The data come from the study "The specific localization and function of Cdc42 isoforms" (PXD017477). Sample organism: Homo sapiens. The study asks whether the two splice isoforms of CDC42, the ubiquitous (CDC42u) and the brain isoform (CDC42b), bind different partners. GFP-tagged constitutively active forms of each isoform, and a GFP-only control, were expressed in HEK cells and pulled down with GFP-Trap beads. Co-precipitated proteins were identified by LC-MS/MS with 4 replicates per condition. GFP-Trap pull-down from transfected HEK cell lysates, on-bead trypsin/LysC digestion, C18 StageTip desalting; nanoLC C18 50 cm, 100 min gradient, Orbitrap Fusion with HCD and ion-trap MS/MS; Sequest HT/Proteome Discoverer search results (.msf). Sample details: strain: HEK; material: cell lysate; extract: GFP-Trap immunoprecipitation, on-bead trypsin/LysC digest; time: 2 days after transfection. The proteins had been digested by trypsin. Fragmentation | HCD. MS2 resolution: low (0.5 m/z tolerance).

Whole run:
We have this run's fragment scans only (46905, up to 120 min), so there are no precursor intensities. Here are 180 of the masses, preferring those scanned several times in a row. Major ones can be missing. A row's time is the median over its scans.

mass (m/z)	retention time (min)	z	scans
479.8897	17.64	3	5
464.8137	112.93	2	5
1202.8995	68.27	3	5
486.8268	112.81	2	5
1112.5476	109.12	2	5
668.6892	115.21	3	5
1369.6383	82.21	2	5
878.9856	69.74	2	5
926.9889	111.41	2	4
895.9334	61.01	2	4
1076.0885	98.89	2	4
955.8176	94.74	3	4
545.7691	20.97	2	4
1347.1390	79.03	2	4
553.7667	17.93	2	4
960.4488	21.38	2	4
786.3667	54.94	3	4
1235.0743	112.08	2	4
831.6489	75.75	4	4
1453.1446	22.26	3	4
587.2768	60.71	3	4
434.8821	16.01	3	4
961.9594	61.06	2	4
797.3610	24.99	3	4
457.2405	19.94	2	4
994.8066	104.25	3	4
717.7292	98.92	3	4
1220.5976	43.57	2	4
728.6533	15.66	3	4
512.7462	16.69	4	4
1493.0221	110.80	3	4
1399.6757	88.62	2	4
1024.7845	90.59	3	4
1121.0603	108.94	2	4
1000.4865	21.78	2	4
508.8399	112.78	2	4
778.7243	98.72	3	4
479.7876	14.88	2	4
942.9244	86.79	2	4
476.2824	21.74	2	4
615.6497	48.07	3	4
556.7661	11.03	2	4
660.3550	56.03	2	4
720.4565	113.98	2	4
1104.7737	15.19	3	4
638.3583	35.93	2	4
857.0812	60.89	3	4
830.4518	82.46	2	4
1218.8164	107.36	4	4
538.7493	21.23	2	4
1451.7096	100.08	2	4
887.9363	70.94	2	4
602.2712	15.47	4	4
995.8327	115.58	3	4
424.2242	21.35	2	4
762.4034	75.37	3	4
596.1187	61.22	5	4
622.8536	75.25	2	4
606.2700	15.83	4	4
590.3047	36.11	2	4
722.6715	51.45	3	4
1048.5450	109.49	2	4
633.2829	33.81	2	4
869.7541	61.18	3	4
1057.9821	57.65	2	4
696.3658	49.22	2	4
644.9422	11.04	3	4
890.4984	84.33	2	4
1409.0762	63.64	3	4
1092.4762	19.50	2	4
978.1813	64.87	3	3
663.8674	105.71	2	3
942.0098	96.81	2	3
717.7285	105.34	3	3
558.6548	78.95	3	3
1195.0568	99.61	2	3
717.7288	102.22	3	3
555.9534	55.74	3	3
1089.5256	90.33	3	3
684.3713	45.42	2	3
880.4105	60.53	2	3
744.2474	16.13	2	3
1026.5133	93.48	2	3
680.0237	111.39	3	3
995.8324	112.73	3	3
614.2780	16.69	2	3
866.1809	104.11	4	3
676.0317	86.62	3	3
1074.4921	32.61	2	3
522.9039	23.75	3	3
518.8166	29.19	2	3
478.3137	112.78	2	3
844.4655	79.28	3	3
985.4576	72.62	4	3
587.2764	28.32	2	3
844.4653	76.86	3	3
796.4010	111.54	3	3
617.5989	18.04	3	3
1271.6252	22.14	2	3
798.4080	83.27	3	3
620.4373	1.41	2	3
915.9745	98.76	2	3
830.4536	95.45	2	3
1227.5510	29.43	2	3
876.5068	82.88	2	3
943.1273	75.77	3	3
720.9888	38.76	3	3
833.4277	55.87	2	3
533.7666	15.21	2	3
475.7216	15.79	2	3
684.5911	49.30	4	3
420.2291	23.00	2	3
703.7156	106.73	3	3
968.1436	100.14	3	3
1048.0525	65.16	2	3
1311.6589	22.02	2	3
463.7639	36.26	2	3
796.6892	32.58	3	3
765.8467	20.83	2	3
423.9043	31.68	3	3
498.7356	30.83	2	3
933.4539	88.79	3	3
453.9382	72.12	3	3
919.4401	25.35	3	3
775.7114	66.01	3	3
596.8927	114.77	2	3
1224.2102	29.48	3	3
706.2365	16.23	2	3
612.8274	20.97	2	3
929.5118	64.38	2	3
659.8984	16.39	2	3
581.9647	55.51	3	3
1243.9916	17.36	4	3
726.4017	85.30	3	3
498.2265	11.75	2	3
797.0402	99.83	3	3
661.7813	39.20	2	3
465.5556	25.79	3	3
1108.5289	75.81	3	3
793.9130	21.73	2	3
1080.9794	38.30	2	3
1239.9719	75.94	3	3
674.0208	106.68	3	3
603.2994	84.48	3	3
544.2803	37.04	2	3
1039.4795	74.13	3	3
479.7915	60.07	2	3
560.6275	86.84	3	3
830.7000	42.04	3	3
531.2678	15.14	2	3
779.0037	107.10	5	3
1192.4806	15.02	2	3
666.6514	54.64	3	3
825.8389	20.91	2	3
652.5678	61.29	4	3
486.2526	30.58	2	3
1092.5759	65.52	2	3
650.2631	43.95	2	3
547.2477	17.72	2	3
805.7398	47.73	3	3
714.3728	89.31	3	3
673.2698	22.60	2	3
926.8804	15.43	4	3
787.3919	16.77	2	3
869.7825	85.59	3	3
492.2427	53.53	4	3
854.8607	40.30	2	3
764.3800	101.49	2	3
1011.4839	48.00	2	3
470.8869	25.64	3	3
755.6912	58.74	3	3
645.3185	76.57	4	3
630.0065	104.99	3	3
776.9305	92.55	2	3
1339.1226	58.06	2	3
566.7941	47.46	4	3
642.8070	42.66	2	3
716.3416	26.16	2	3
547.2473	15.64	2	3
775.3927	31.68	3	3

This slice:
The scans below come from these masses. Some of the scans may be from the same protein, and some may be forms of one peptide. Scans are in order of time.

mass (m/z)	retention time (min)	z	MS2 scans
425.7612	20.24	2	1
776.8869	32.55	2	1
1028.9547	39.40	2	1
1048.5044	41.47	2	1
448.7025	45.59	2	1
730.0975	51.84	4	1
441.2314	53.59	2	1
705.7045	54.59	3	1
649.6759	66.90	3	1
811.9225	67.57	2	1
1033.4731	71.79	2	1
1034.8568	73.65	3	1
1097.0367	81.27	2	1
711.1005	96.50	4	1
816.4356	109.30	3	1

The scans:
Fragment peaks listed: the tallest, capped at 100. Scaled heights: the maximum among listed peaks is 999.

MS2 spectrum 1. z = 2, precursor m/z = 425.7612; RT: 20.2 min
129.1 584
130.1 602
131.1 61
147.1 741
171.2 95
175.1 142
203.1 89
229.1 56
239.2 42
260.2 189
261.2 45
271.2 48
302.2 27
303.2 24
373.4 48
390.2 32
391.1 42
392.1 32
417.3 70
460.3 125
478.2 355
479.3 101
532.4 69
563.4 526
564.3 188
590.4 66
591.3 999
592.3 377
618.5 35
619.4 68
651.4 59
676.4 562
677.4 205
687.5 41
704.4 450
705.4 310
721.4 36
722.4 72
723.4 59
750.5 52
Annotated peaks:
591.3 → b5
147.1 → y1
130.1 → y1-NH3
129.1 → a1
704.4 → b6
592.3 → b5 isotope
478.2 → b4
260.2 → y2
460.3 → y4
479.3 → b4 isotope
373.4 → y3
391.1 → b3
687.5 → b6-NH3
302.2 → b2-H2O
Suggested sequence: RYASLLK [65%]

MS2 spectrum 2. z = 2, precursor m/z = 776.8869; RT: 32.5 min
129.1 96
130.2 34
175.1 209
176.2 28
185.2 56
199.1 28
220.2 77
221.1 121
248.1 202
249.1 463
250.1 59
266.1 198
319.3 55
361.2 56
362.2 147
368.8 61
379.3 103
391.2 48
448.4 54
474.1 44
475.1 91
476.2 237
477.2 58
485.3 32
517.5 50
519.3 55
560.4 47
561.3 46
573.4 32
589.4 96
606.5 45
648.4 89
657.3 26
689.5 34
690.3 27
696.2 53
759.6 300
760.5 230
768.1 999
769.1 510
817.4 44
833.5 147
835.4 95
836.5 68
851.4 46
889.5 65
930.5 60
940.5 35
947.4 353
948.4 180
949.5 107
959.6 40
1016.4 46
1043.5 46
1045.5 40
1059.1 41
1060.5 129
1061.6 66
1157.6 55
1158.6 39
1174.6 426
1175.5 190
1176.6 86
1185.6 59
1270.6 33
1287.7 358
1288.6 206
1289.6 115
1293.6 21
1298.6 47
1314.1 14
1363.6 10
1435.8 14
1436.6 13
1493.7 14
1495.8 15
Annotated peaks:
768.1 → prec-H2O^2
249.1 → b2-NH3
1174.6 → y10
1287.7 → y11
947.4 → y8
476.2 → b4-NH3
175.1 → y1
1288.6 → y11 isotope
248.1 → b2-H2O
266.1 → b2
1175.5 → y10 isotope
948.4 → y8 isotope
362.2 → b3-NH3
833.5 → y7
1060.5 → y9
379.3 → b3
589.4 → b5-NH3
475.1 → b4-H2O
648.4 → y5
1061.6 → y9 isotope
930.5 → y8-NH3
477.2 → b4-NH3 isotope
361.2 → b3-H2O
519.3 → y4
1157.6 → y10-NH3
391.2 → y3
1043.5 → y9-NH3
1016.4 → b9-H2O
606.5 → b5
474.1 → y8^2
817.4 → b7-NH3
1158.6 → y10-NH3 isotope
1270.6 → y11-NH3
Suggested sequence: QHLNLNNAEQLCR [90%]
Source protein: Phosphatidylserine lipase ABHD16A (ABHD16A, O95870)

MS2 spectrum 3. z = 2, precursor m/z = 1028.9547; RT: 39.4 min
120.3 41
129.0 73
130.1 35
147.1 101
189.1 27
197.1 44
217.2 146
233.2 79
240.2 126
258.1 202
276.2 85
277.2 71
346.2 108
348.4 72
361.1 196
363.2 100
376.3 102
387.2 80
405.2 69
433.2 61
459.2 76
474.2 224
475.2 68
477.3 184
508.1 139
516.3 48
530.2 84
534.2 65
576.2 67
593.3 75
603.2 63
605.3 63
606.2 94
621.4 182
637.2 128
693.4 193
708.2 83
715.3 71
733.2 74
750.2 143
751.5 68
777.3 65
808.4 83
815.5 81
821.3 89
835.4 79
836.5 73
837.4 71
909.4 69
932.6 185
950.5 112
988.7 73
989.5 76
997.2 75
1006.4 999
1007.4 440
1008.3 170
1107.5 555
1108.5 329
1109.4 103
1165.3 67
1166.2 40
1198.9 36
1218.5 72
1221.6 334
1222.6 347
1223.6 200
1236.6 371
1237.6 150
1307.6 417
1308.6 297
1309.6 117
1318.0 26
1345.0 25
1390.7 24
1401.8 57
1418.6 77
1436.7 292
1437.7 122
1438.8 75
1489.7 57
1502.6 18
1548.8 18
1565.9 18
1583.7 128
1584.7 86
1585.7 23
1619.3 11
Annotated peaks:
1006.4 → y9
1107.5 → y10
1007.4 → y9 isotope
1307.6 → y12
1236.6 → y11
1108.5 → y10 isotope
1308.6 → y12 isotope
1436.7 → y13
474.2 → b4
258.1 → y2-NH3
693.4 → y6
477.3 → y4
621.4 → b5
1237.6 → y11 isotope
217.2 → b2
750.2 → b6
1583.7 → y14
1437.7 → y13 isotope
950.5 → b8
346.2 → b3
376.3 → y3
147.1 → y1
606.2 → y5
821.3 → b7
1584.7 → y14 isotope
808.4 → y7
1418.6 → y13-H2O
989.5 → y9-NH3
459.2 → y4-H2O
593.3 → a5
733.2 → b6-NH3
1218.5 → y11-H2O
909.4 → y8
475.2 → b4 isotope
603.2 → b5-H2O
189.1 → a2
Suggested sequence: ICEQFEAETPTDSETTQK [90%]
Source protein: Peroxisomal biogenesis factor 19 (PEX19, P40855)

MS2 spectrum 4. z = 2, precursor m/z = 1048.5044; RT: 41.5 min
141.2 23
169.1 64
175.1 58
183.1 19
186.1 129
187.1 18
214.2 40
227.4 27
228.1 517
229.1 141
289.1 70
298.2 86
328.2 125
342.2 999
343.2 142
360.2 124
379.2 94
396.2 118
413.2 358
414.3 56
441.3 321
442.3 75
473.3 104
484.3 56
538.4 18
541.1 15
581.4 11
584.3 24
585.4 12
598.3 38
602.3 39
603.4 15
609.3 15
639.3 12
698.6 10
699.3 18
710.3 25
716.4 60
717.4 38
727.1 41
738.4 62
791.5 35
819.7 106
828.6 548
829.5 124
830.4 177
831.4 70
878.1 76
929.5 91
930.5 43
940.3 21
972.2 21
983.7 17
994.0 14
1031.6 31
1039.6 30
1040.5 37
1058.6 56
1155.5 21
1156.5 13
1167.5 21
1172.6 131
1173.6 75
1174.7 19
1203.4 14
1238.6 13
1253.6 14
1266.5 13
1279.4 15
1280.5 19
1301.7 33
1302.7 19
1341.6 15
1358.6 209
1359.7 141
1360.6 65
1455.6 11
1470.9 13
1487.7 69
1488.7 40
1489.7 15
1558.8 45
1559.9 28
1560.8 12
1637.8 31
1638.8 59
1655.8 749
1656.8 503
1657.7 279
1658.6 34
Annotated peaks:
342.2 → b3
1655.8 → y15
828.6 → y15^2
228.1 → b2
1656.8 → y15 isotope
413.2 → a4
441.3 → b4
1358.6 → y12
830.4 → y7
1359.7 → y12 isotope
1172.6 → y10
360.2 → y3
819.7 → y15-H2O^2
473.3 → y4
929.5 → y8
878.1 → y16^2
442.3 → b4 isotope
1173.6 → y10 isotope
831.4 → y7 isotope
289.1 → y2
1487.7 → y13
738.4 → b7
716.4 → y6
1638.8 → y15-NH3
175.1 → y1
1058.6 → y9
1558.8 → y14
930.5 → y8 isotope
1488.7 → y13 isotope
602.3 → y5
1040.5 → y9-H2O
1301.7 → y11
1637.8 → y15-H2O
1039.6 → prec-H2O^2
1559.9 → y14 isotope
710.3 → a7
584.3 → y5-H2O
1155.5 → y10-NH3
1167.5 → b11
1302.7 → y11 isotope
538.4 → b5
603.4 → y5 isotope
609.3 → b6
1156.5 → y10-NH3 isotope
585.4 → y5-H2O isotope
Suggested sequence: INNVPAEGENEVNNELANR [99%]
Source protein: CYFIP-related Rac1 interactor B (CYRIB, Q9NUQ9)

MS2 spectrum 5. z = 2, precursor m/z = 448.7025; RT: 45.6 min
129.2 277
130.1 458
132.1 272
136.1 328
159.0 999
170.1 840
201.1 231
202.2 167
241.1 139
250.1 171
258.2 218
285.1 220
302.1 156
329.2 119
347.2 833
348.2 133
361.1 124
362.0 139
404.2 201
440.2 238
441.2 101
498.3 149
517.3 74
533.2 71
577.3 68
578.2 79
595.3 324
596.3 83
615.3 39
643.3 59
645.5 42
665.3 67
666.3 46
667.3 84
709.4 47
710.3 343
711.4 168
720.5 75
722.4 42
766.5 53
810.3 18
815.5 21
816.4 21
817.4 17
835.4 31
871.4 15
Annotated peaks:
347.2 → y3
130.1 → y1-NH3
710.3 → y6
595.3 → y5
129.2 → y1-H2O
285.1 → b2-NH3
250.1 → y2
711.4 → y6 isotope
302.1 → b2
329.2 → y3-H2O
596.3 → y5 isotope
578.2 → y5-NH3
533.2 → b4-NH3
577.3 → y5-H2O
722.4 → a6
Suggested sequence: WDFTPCK [90%]
Source protein: V-type proton ATPase catalytic subunit A (ATP6V1A, P38606)

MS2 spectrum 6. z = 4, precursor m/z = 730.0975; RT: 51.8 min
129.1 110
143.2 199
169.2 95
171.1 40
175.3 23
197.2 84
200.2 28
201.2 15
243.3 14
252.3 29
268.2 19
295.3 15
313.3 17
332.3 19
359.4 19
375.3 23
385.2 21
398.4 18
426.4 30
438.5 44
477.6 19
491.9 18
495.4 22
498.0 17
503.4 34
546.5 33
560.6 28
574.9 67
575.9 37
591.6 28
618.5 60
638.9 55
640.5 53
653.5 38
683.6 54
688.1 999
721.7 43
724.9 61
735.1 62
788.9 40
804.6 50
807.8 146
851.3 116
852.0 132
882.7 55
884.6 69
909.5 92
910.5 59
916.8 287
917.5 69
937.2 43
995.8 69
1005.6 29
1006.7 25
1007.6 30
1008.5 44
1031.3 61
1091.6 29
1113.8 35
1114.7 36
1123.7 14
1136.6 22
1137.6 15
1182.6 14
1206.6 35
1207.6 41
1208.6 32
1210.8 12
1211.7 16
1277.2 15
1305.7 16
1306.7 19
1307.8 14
Annotated peaks:
916.8 → y25^3
143.2 → a2
807.8 → y22^3
851.3 → y23^3
909.5 → b26-H2O^3 or b26-NH3^3
735.1 → y13^2
618.5 → y5
804.6 → y7
438.5 → y8^2
171.1 → b2
653.5 → y12^2
1206.6 → y11
1113.8 → y20^2
503.4 → y4
546.5 → y10^2
1005.6 → y18^2
1091.6 → y10
252.3 → y4^2
375.3 → y3
175.3 → y1
Suggested sequence: GIPVMGHSEGICHMYVDSEASVDKVTR [90%]
Source protein: Delta-1-pyrroline-5-carboxylate synthase (ALDH18A1, P54886)

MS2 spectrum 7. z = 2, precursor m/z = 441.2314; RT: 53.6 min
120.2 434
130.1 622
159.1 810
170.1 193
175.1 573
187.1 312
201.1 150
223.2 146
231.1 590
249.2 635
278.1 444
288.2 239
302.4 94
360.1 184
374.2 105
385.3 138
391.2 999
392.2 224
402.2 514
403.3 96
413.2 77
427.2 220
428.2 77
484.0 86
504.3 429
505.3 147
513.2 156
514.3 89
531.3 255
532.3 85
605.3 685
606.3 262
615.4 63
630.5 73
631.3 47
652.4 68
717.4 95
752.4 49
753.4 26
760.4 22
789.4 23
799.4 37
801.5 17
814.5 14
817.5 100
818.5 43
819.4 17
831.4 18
Annotated peaks:
391.2 → y3
605.3 → y5
249.2 → a2
175.1 → y1
278.1 → y2
120.2 → immonium F
504.3 → y4
606.3 → y5 isotope
392.2 → y3 isotope
360.1 → b3-H2O
505.3 → y4 isotope
374.2 → y3-NH3
752.4 → y6
753.4 → y6 isotope
Suggested sequence: EFTLLCR [90%]
Source protein: Importin-13 (IPO13, O94829)

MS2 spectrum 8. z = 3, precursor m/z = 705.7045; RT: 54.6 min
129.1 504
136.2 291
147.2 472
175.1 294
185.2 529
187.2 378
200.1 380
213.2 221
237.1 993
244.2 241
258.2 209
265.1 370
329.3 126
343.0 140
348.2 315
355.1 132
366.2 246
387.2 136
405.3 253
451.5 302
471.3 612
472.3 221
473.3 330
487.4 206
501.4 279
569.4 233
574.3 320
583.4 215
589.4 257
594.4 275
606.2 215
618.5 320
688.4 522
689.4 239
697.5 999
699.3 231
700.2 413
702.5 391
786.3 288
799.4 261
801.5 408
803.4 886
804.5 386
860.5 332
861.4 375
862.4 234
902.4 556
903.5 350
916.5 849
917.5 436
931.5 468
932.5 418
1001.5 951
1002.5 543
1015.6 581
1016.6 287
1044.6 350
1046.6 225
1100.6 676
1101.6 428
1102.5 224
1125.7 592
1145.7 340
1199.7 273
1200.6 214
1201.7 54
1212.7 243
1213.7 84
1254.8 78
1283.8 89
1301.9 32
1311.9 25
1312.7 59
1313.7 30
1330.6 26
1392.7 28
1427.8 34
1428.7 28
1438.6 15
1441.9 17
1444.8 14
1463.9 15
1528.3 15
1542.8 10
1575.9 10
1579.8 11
Annotated peaks:
237.1 → y4^2
1001.5 → b9
803.4 → y7
916.5 → y8
1100.6 → b10
1015.6 → y9
902.4 → b8
1002.5 → b9 isotope
688.4 → y6
129.1 → a1
917.5 → y8 isotope
1101.6 → b10 isotope
804.5 → y7 isotope
903.5 → b8 isotope
473.3 → y4
574.3 → y5
175.1 → y1
786.3 → y7-NH3
1016.6 → y9 isotope
501.4 → b9^2
1199.7 → b11
799.4 → b7
689.4 → y6 isotope
1200.6 → b11 isotope
343.0 → b6^2
1312.7 → b12
1427.8 → b13
1313.7 → b12 isotope
1428.7 → b13 isotope
Suggested sequence: RLTQNADCVVVLDNTALNR [90%]
Source protein: Tubulin gamma-1 chain (TUBG1, P23258) (or a close relative)

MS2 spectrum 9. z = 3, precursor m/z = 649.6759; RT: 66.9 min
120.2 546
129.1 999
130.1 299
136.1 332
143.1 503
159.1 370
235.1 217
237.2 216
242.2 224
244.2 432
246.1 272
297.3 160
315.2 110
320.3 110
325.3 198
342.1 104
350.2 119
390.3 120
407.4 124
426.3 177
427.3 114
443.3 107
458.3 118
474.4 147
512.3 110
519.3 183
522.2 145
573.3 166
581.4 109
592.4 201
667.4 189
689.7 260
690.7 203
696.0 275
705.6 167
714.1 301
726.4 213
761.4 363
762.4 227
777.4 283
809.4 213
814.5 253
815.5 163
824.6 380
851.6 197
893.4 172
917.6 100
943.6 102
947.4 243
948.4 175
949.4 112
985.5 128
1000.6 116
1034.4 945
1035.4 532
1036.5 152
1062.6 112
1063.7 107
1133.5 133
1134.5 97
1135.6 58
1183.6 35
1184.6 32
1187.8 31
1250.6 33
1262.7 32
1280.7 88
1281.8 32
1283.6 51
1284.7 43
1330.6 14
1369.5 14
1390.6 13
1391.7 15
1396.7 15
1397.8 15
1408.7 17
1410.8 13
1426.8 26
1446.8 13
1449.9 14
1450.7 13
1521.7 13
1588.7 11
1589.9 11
Annotated peaks:
129.1 → y1-H2O
1034.4 → y8
120.2 → immonium F
1035.4 → y8 isotope
159.1 → immonium W
761.4 → y6
696.0 → y11-H2O^2
814.5 → b7
947.4 → y7
762.4 → y6 isotope
242.2 → b2
667.4 → b6
519.3 → y4
426.3 → b4
948.4 → y7 isotope
815.5 → b7 isotope
474.4 → y7^2
1133.5 → y9
390.3 → y3
1000.6 → b9
315.2 → y2-H2O
917.6 → y15^2
1134.5 → y9 isotope
1280.7 → y10
1283.6 → b11-NH3
1284.7 → b11-NH3 isotope
1262.7 → y10-H2O
1281.8 → y10 isotope
1408.7 → y11
1521.7 → y12
Suggested sequence: LKPSLQFVSWNQEGWK [99%]
Source protein: Tubulin epsilon chain (TUBE1, Q9UJT0)

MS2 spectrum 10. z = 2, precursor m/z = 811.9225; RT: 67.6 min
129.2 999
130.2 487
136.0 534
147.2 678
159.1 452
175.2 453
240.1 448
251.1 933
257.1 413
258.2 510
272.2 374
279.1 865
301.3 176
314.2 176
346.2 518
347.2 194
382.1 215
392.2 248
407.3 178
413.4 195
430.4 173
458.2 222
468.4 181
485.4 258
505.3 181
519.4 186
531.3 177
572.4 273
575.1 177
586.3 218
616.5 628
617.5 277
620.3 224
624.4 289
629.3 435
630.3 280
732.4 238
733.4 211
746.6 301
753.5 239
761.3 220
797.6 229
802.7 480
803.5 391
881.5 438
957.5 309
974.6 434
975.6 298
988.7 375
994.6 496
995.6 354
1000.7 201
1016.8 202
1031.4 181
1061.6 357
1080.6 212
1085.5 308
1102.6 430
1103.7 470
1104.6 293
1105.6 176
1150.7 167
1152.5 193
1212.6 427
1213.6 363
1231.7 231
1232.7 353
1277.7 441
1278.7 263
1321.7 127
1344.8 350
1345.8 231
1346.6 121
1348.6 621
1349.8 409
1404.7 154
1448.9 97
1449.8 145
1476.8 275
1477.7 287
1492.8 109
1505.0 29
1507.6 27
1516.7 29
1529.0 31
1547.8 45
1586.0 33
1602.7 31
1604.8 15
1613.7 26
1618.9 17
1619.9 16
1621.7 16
Annotated peaks:
129.2 → y1-H2O
251.1 → a2
279.1 → b2
147.2 → y1
616.5 → y11^2
1348.6 → b12
346.2 → y3
994.6 → b8
802.7 → prec-H2O^2
1277.7 → b11
881.5 → b7
629.3 → y6
1102.6 → y10
257.1 → y2-H2O
1349.8 → b12 isotope
995.6 → b8 isotope
1344.8 → y12
746.6 → y13^2
1477.7 → b13 isotope
1476.8 → b13
1278.7 → b11 isotope
392.2 → b3
1345.8 → y12 isotope
1231.7 → y11
458.2 → y4-NH3
575.1 → b10^2
Suggested sequence: MFLEGFRLPGEAQK [99%]
Source protein: Brefeldin A-inhibited guanine nucleotide-exchange protein 1 (ARFGEF1, Q9Y6D6)

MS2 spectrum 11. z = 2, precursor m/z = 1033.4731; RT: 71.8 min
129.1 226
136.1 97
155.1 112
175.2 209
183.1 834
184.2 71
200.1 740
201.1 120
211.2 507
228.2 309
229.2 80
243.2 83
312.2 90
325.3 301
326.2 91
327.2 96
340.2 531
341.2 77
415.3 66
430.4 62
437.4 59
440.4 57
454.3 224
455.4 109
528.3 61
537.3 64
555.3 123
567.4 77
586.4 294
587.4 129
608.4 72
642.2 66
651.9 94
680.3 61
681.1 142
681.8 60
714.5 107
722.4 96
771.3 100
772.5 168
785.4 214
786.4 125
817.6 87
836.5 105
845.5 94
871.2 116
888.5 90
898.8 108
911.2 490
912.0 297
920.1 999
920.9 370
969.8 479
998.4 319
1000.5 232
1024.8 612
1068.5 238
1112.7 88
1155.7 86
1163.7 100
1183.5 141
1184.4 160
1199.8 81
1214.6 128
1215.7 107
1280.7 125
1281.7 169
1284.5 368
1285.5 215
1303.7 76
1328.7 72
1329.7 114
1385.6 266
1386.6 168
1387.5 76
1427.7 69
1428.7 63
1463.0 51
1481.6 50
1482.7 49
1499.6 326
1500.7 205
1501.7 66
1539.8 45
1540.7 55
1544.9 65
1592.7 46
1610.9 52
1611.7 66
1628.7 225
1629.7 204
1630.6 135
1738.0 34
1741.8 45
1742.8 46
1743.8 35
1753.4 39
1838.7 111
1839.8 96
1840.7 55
Annotated peaks:
920.1 → y17^2
200.1 → a2
1024.8 → prec-H2O^2
211.2 → b2-NH3
1284.5 → y12
1499.6 → y14
998.4 → b9
228.2 → b2
325.3 → b3
1385.6 → y13
1068.5 → y10
1628.7 → y15
1285.5 → y12 isotope
175.2 → y1
1500.7 → y14 isotope
1629.7 → y15 isotope
1386.6 → y13 isotope
1183.5 → y11
1214.6 → b11
1838.7 → y17
1215.7 → b11 isotope
1839.8 → y17 isotope
567.4 → b5
1611.7 → y15-NH3
1481.6 → y14-H2O
1592.7 → a15
1742.8 → y16 isotope
1741.8 → y16
Suggested sequence: NLPIENTTDCLSTM[+15.9949]AS[-18.0106]VCR [15%]; NLPIENTTDCLS[-18.0106]TM[+15.9949]ASVCR [10%]; NLPIENTTDCLST[-18.0106]M[+15.9949]ASVCR [5%]
Source protein: CYFIP-related Rac1 interactor B (CYRIB, Q9NUQ9), if the peptide is right

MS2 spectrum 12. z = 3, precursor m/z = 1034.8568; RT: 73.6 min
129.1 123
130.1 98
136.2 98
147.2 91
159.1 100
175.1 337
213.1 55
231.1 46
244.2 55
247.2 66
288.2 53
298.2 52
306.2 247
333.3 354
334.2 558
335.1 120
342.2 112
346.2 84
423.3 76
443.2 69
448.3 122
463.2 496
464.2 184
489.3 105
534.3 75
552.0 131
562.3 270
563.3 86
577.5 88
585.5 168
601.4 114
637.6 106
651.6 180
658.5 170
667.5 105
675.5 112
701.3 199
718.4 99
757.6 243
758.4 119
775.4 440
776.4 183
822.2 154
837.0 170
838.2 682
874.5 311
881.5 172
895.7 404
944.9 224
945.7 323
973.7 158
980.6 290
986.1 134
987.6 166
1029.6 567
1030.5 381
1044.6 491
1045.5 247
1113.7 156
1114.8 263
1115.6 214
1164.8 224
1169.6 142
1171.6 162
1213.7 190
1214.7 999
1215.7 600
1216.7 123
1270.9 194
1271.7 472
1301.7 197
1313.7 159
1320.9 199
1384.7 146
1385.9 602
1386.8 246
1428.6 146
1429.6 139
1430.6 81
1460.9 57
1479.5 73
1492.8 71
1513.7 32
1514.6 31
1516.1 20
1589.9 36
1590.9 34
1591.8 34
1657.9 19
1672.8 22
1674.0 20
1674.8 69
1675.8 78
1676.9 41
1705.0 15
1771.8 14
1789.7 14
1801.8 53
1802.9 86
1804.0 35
Annotated peaks:
1214.7 → y12
1385.9 → b28^2
1215.7 → y12 isotope
1044.6 → y10
775.4 → y7
895.7 → b17^2
333.3 → y2
874.5 → y8
1045.5 → y10 isotope
757.6 → b15^2
944.9 → b18^2
1164.8 → b23^2
701.3 → b7
1301.7 → b13
776.4 → y7 isotope
651.6 → b13^2
987.6 → y9 or b10
1313.7 → y13
973.7 → b19^2
1113.7 → y21-H2O^2
822.2 → b16^2
552.0 → b11^2
129.1 → y1-H2O
448.3 → y3
159.1 → immonium W
718.4 → y6
147.2 → y1
1460.9 → y14
244.2 → b5^2
1801.8 → y17
1589.9 → y15
1590.9 → y15 isotope
1513.7 → b15
1514.6 → b15 isotope
1705.0 → y16
Suggested sequence: GREGSLTGTKDQAPDEFVGLGLVGGNVDWK [98%]
Source protein: Brefeldin A-inhibited guanine nucleotide-exchange protein 1 (ARFGEF1, Q9Y6D6)

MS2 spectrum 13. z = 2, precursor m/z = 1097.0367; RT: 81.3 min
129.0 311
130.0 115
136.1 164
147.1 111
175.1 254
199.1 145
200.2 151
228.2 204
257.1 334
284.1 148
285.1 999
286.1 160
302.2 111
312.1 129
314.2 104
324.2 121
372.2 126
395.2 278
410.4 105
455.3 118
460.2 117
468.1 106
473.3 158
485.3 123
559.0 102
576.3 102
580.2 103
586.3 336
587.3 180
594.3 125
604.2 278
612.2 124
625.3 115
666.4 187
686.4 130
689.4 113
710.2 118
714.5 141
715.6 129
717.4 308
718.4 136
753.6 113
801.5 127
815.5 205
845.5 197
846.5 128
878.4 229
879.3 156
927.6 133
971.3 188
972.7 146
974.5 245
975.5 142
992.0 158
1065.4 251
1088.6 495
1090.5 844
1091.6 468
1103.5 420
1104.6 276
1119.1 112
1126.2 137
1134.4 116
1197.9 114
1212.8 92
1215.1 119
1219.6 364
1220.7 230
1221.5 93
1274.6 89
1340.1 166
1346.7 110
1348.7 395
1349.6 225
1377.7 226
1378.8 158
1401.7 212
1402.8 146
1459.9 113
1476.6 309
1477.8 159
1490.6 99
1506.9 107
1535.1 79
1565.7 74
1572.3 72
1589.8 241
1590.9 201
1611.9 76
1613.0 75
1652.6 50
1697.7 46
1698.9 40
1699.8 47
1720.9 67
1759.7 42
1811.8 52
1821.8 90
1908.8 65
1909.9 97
Annotated peaks:
285.1 → b2
1090.5 → y10
1091.6 → y10 isotope
1103.5 → b9
1348.7 → y12
1219.6 → y11
586.3 → b5-H2O
257.1 → a2
1476.6 → y13
717.4 → b6
604.2 → b5
395.2 → y3
1104.6 → b9 isotope
175.1 → y1
974.5 → b8
1589.8 → y14
1220.7 → y11 isotope
878.4 → y8
1349.6 → y12 isotope
1590.9 → y14 isotope
845.5 → b7
666.4 → y6
136.1 → immonium Y
1477.8 → y13 isotope
473.3 → b4
879.3 → y8 isotope
718.4 → b6 isotope
846.5 → b7 isotope
372.2 → b3
689.4 → a6
576.3 → a5
1821.8 → y16
1720.9 → y15
1908.8 → y17
Suggested sequence: HFSTMLQEEPDLVSAIYGR [99%]
Source protein: Tetratricopeptide repeat protein 13 (TTC13, Q8NBP0)

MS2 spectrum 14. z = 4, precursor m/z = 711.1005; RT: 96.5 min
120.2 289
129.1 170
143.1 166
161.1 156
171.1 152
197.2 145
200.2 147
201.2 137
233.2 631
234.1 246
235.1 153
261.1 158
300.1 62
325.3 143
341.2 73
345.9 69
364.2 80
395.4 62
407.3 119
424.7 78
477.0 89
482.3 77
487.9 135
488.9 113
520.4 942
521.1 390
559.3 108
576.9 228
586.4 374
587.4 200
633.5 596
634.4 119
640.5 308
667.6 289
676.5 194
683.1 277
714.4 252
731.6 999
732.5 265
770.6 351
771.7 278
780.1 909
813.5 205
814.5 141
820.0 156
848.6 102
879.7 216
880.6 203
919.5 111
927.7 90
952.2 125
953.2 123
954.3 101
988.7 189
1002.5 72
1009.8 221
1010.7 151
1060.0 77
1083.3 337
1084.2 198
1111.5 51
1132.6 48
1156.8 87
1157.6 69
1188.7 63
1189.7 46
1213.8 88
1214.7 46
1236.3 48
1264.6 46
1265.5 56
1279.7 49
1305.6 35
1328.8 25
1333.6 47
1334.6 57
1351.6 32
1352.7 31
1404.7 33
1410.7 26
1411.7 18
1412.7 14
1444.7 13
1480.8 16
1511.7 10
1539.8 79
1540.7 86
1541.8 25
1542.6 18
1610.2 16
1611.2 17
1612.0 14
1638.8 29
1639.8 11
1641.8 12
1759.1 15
Annotated peaks: no ion series assigned
Suggested sequence: unassigned

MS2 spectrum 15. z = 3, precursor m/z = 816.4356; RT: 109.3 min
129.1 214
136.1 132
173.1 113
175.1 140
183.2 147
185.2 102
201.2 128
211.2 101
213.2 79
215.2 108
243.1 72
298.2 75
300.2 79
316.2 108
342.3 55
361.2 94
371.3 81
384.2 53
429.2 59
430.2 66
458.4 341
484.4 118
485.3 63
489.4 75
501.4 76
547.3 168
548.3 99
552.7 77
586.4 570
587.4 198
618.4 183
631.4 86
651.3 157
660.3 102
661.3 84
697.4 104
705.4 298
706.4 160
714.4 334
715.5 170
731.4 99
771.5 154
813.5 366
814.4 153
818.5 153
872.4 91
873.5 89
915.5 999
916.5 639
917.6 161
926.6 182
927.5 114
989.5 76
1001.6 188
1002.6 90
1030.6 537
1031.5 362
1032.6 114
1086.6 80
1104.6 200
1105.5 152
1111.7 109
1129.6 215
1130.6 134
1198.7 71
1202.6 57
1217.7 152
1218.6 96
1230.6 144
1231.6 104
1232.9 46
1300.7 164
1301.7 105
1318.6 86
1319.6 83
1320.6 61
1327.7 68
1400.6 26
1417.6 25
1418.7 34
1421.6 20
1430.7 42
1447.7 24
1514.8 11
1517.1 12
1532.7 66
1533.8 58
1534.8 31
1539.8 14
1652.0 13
Annotated peaks:
915.5 → y8
916.5 → y8 isotope
1030.6 → y9
1031.5 → y9 isotope
458.4 → y8^2
705.4 → y6
1129.6 → y10
1104.6 → b10
1001.6 → b9
618.4 → y5
547.3 → y4
1300.7 → b12-H2O
706.4 → y6 isotope
771.5 → b7
818.5 → y7
1105.5 → b10 isotope
1217.7 → b11
1230.6 → y11
175.1 → y1
1130.6 → y10 isotope
484.4 → b4
1111.7 → y10-H2O
1301.7 → b12-H2O isotope
1231.6 → y11 isotope
660.3 → b12^2
1218.6 → b11 isotope
361.2 → y2
872.4 → b8 or b16^2
1002.6 → b9 isotope
1318.6 → b12
1319.6 → b12 isotope
371.3 → b3
501.4 → b9^2
1532.7 → b14
1533.8 → b14 isotope
1514.8 → b14-H2O
Suggested sequence: KELLSSLTECLTVDPLSASVWR [90%]
Source protein: Transmembrane protein 214 (TMEM214, Q6NUQ4)

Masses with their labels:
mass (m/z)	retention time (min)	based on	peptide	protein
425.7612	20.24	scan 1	RYASLLK (uncertain)	-
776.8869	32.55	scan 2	QHLNLNNAEQLCR	ABHD16A
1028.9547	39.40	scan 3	ICEQFEAETPTDSETTQK	PEX19
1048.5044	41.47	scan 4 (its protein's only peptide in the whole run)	INNVPAEGENEVNNELANR	CYRIB (rests on one peptide)
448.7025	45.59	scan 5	WDFTPCK	ATP6V1A
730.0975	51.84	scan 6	GIPVMGHSEGICHMYVDSEASVDKVTR	ALDH18A1
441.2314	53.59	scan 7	EFTLLCR	IPO13
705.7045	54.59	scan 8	RLTQNADCVVVLDNTALNR	TUBG1 (or a close relative)
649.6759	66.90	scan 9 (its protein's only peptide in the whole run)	LKPSLQFVSWNQEGWK	TUBE1 (rests on one peptide)
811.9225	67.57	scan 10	MFLEGFRLPGEAQK	ARFGEF1
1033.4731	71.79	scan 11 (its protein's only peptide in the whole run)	NLPIENTTDCLSTM[+15.9949]AS[-18.0106]VCR (only a guess)	CYRIB, if the peptide is right (rests on one peptide)
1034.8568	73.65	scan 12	GREGSLTGTKDQAPDEFVGLGLVGGNVDWK	ARFGEF1
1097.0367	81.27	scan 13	HFSTMLQEEPDLVSAIYGR	TTC13
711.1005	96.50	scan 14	no label	-
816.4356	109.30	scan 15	KELLSSLTECLTVDPLSASVWR	TMEM214

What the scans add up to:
- Scans 10 and 12: 2 peptides of Brefeldin A-inhibited guanine nucleotide-exchange protein 1 (ARFGEF1, Q9Y6D6). These scans cover residues 783-796 and 1075-1104 of its 1849 residues.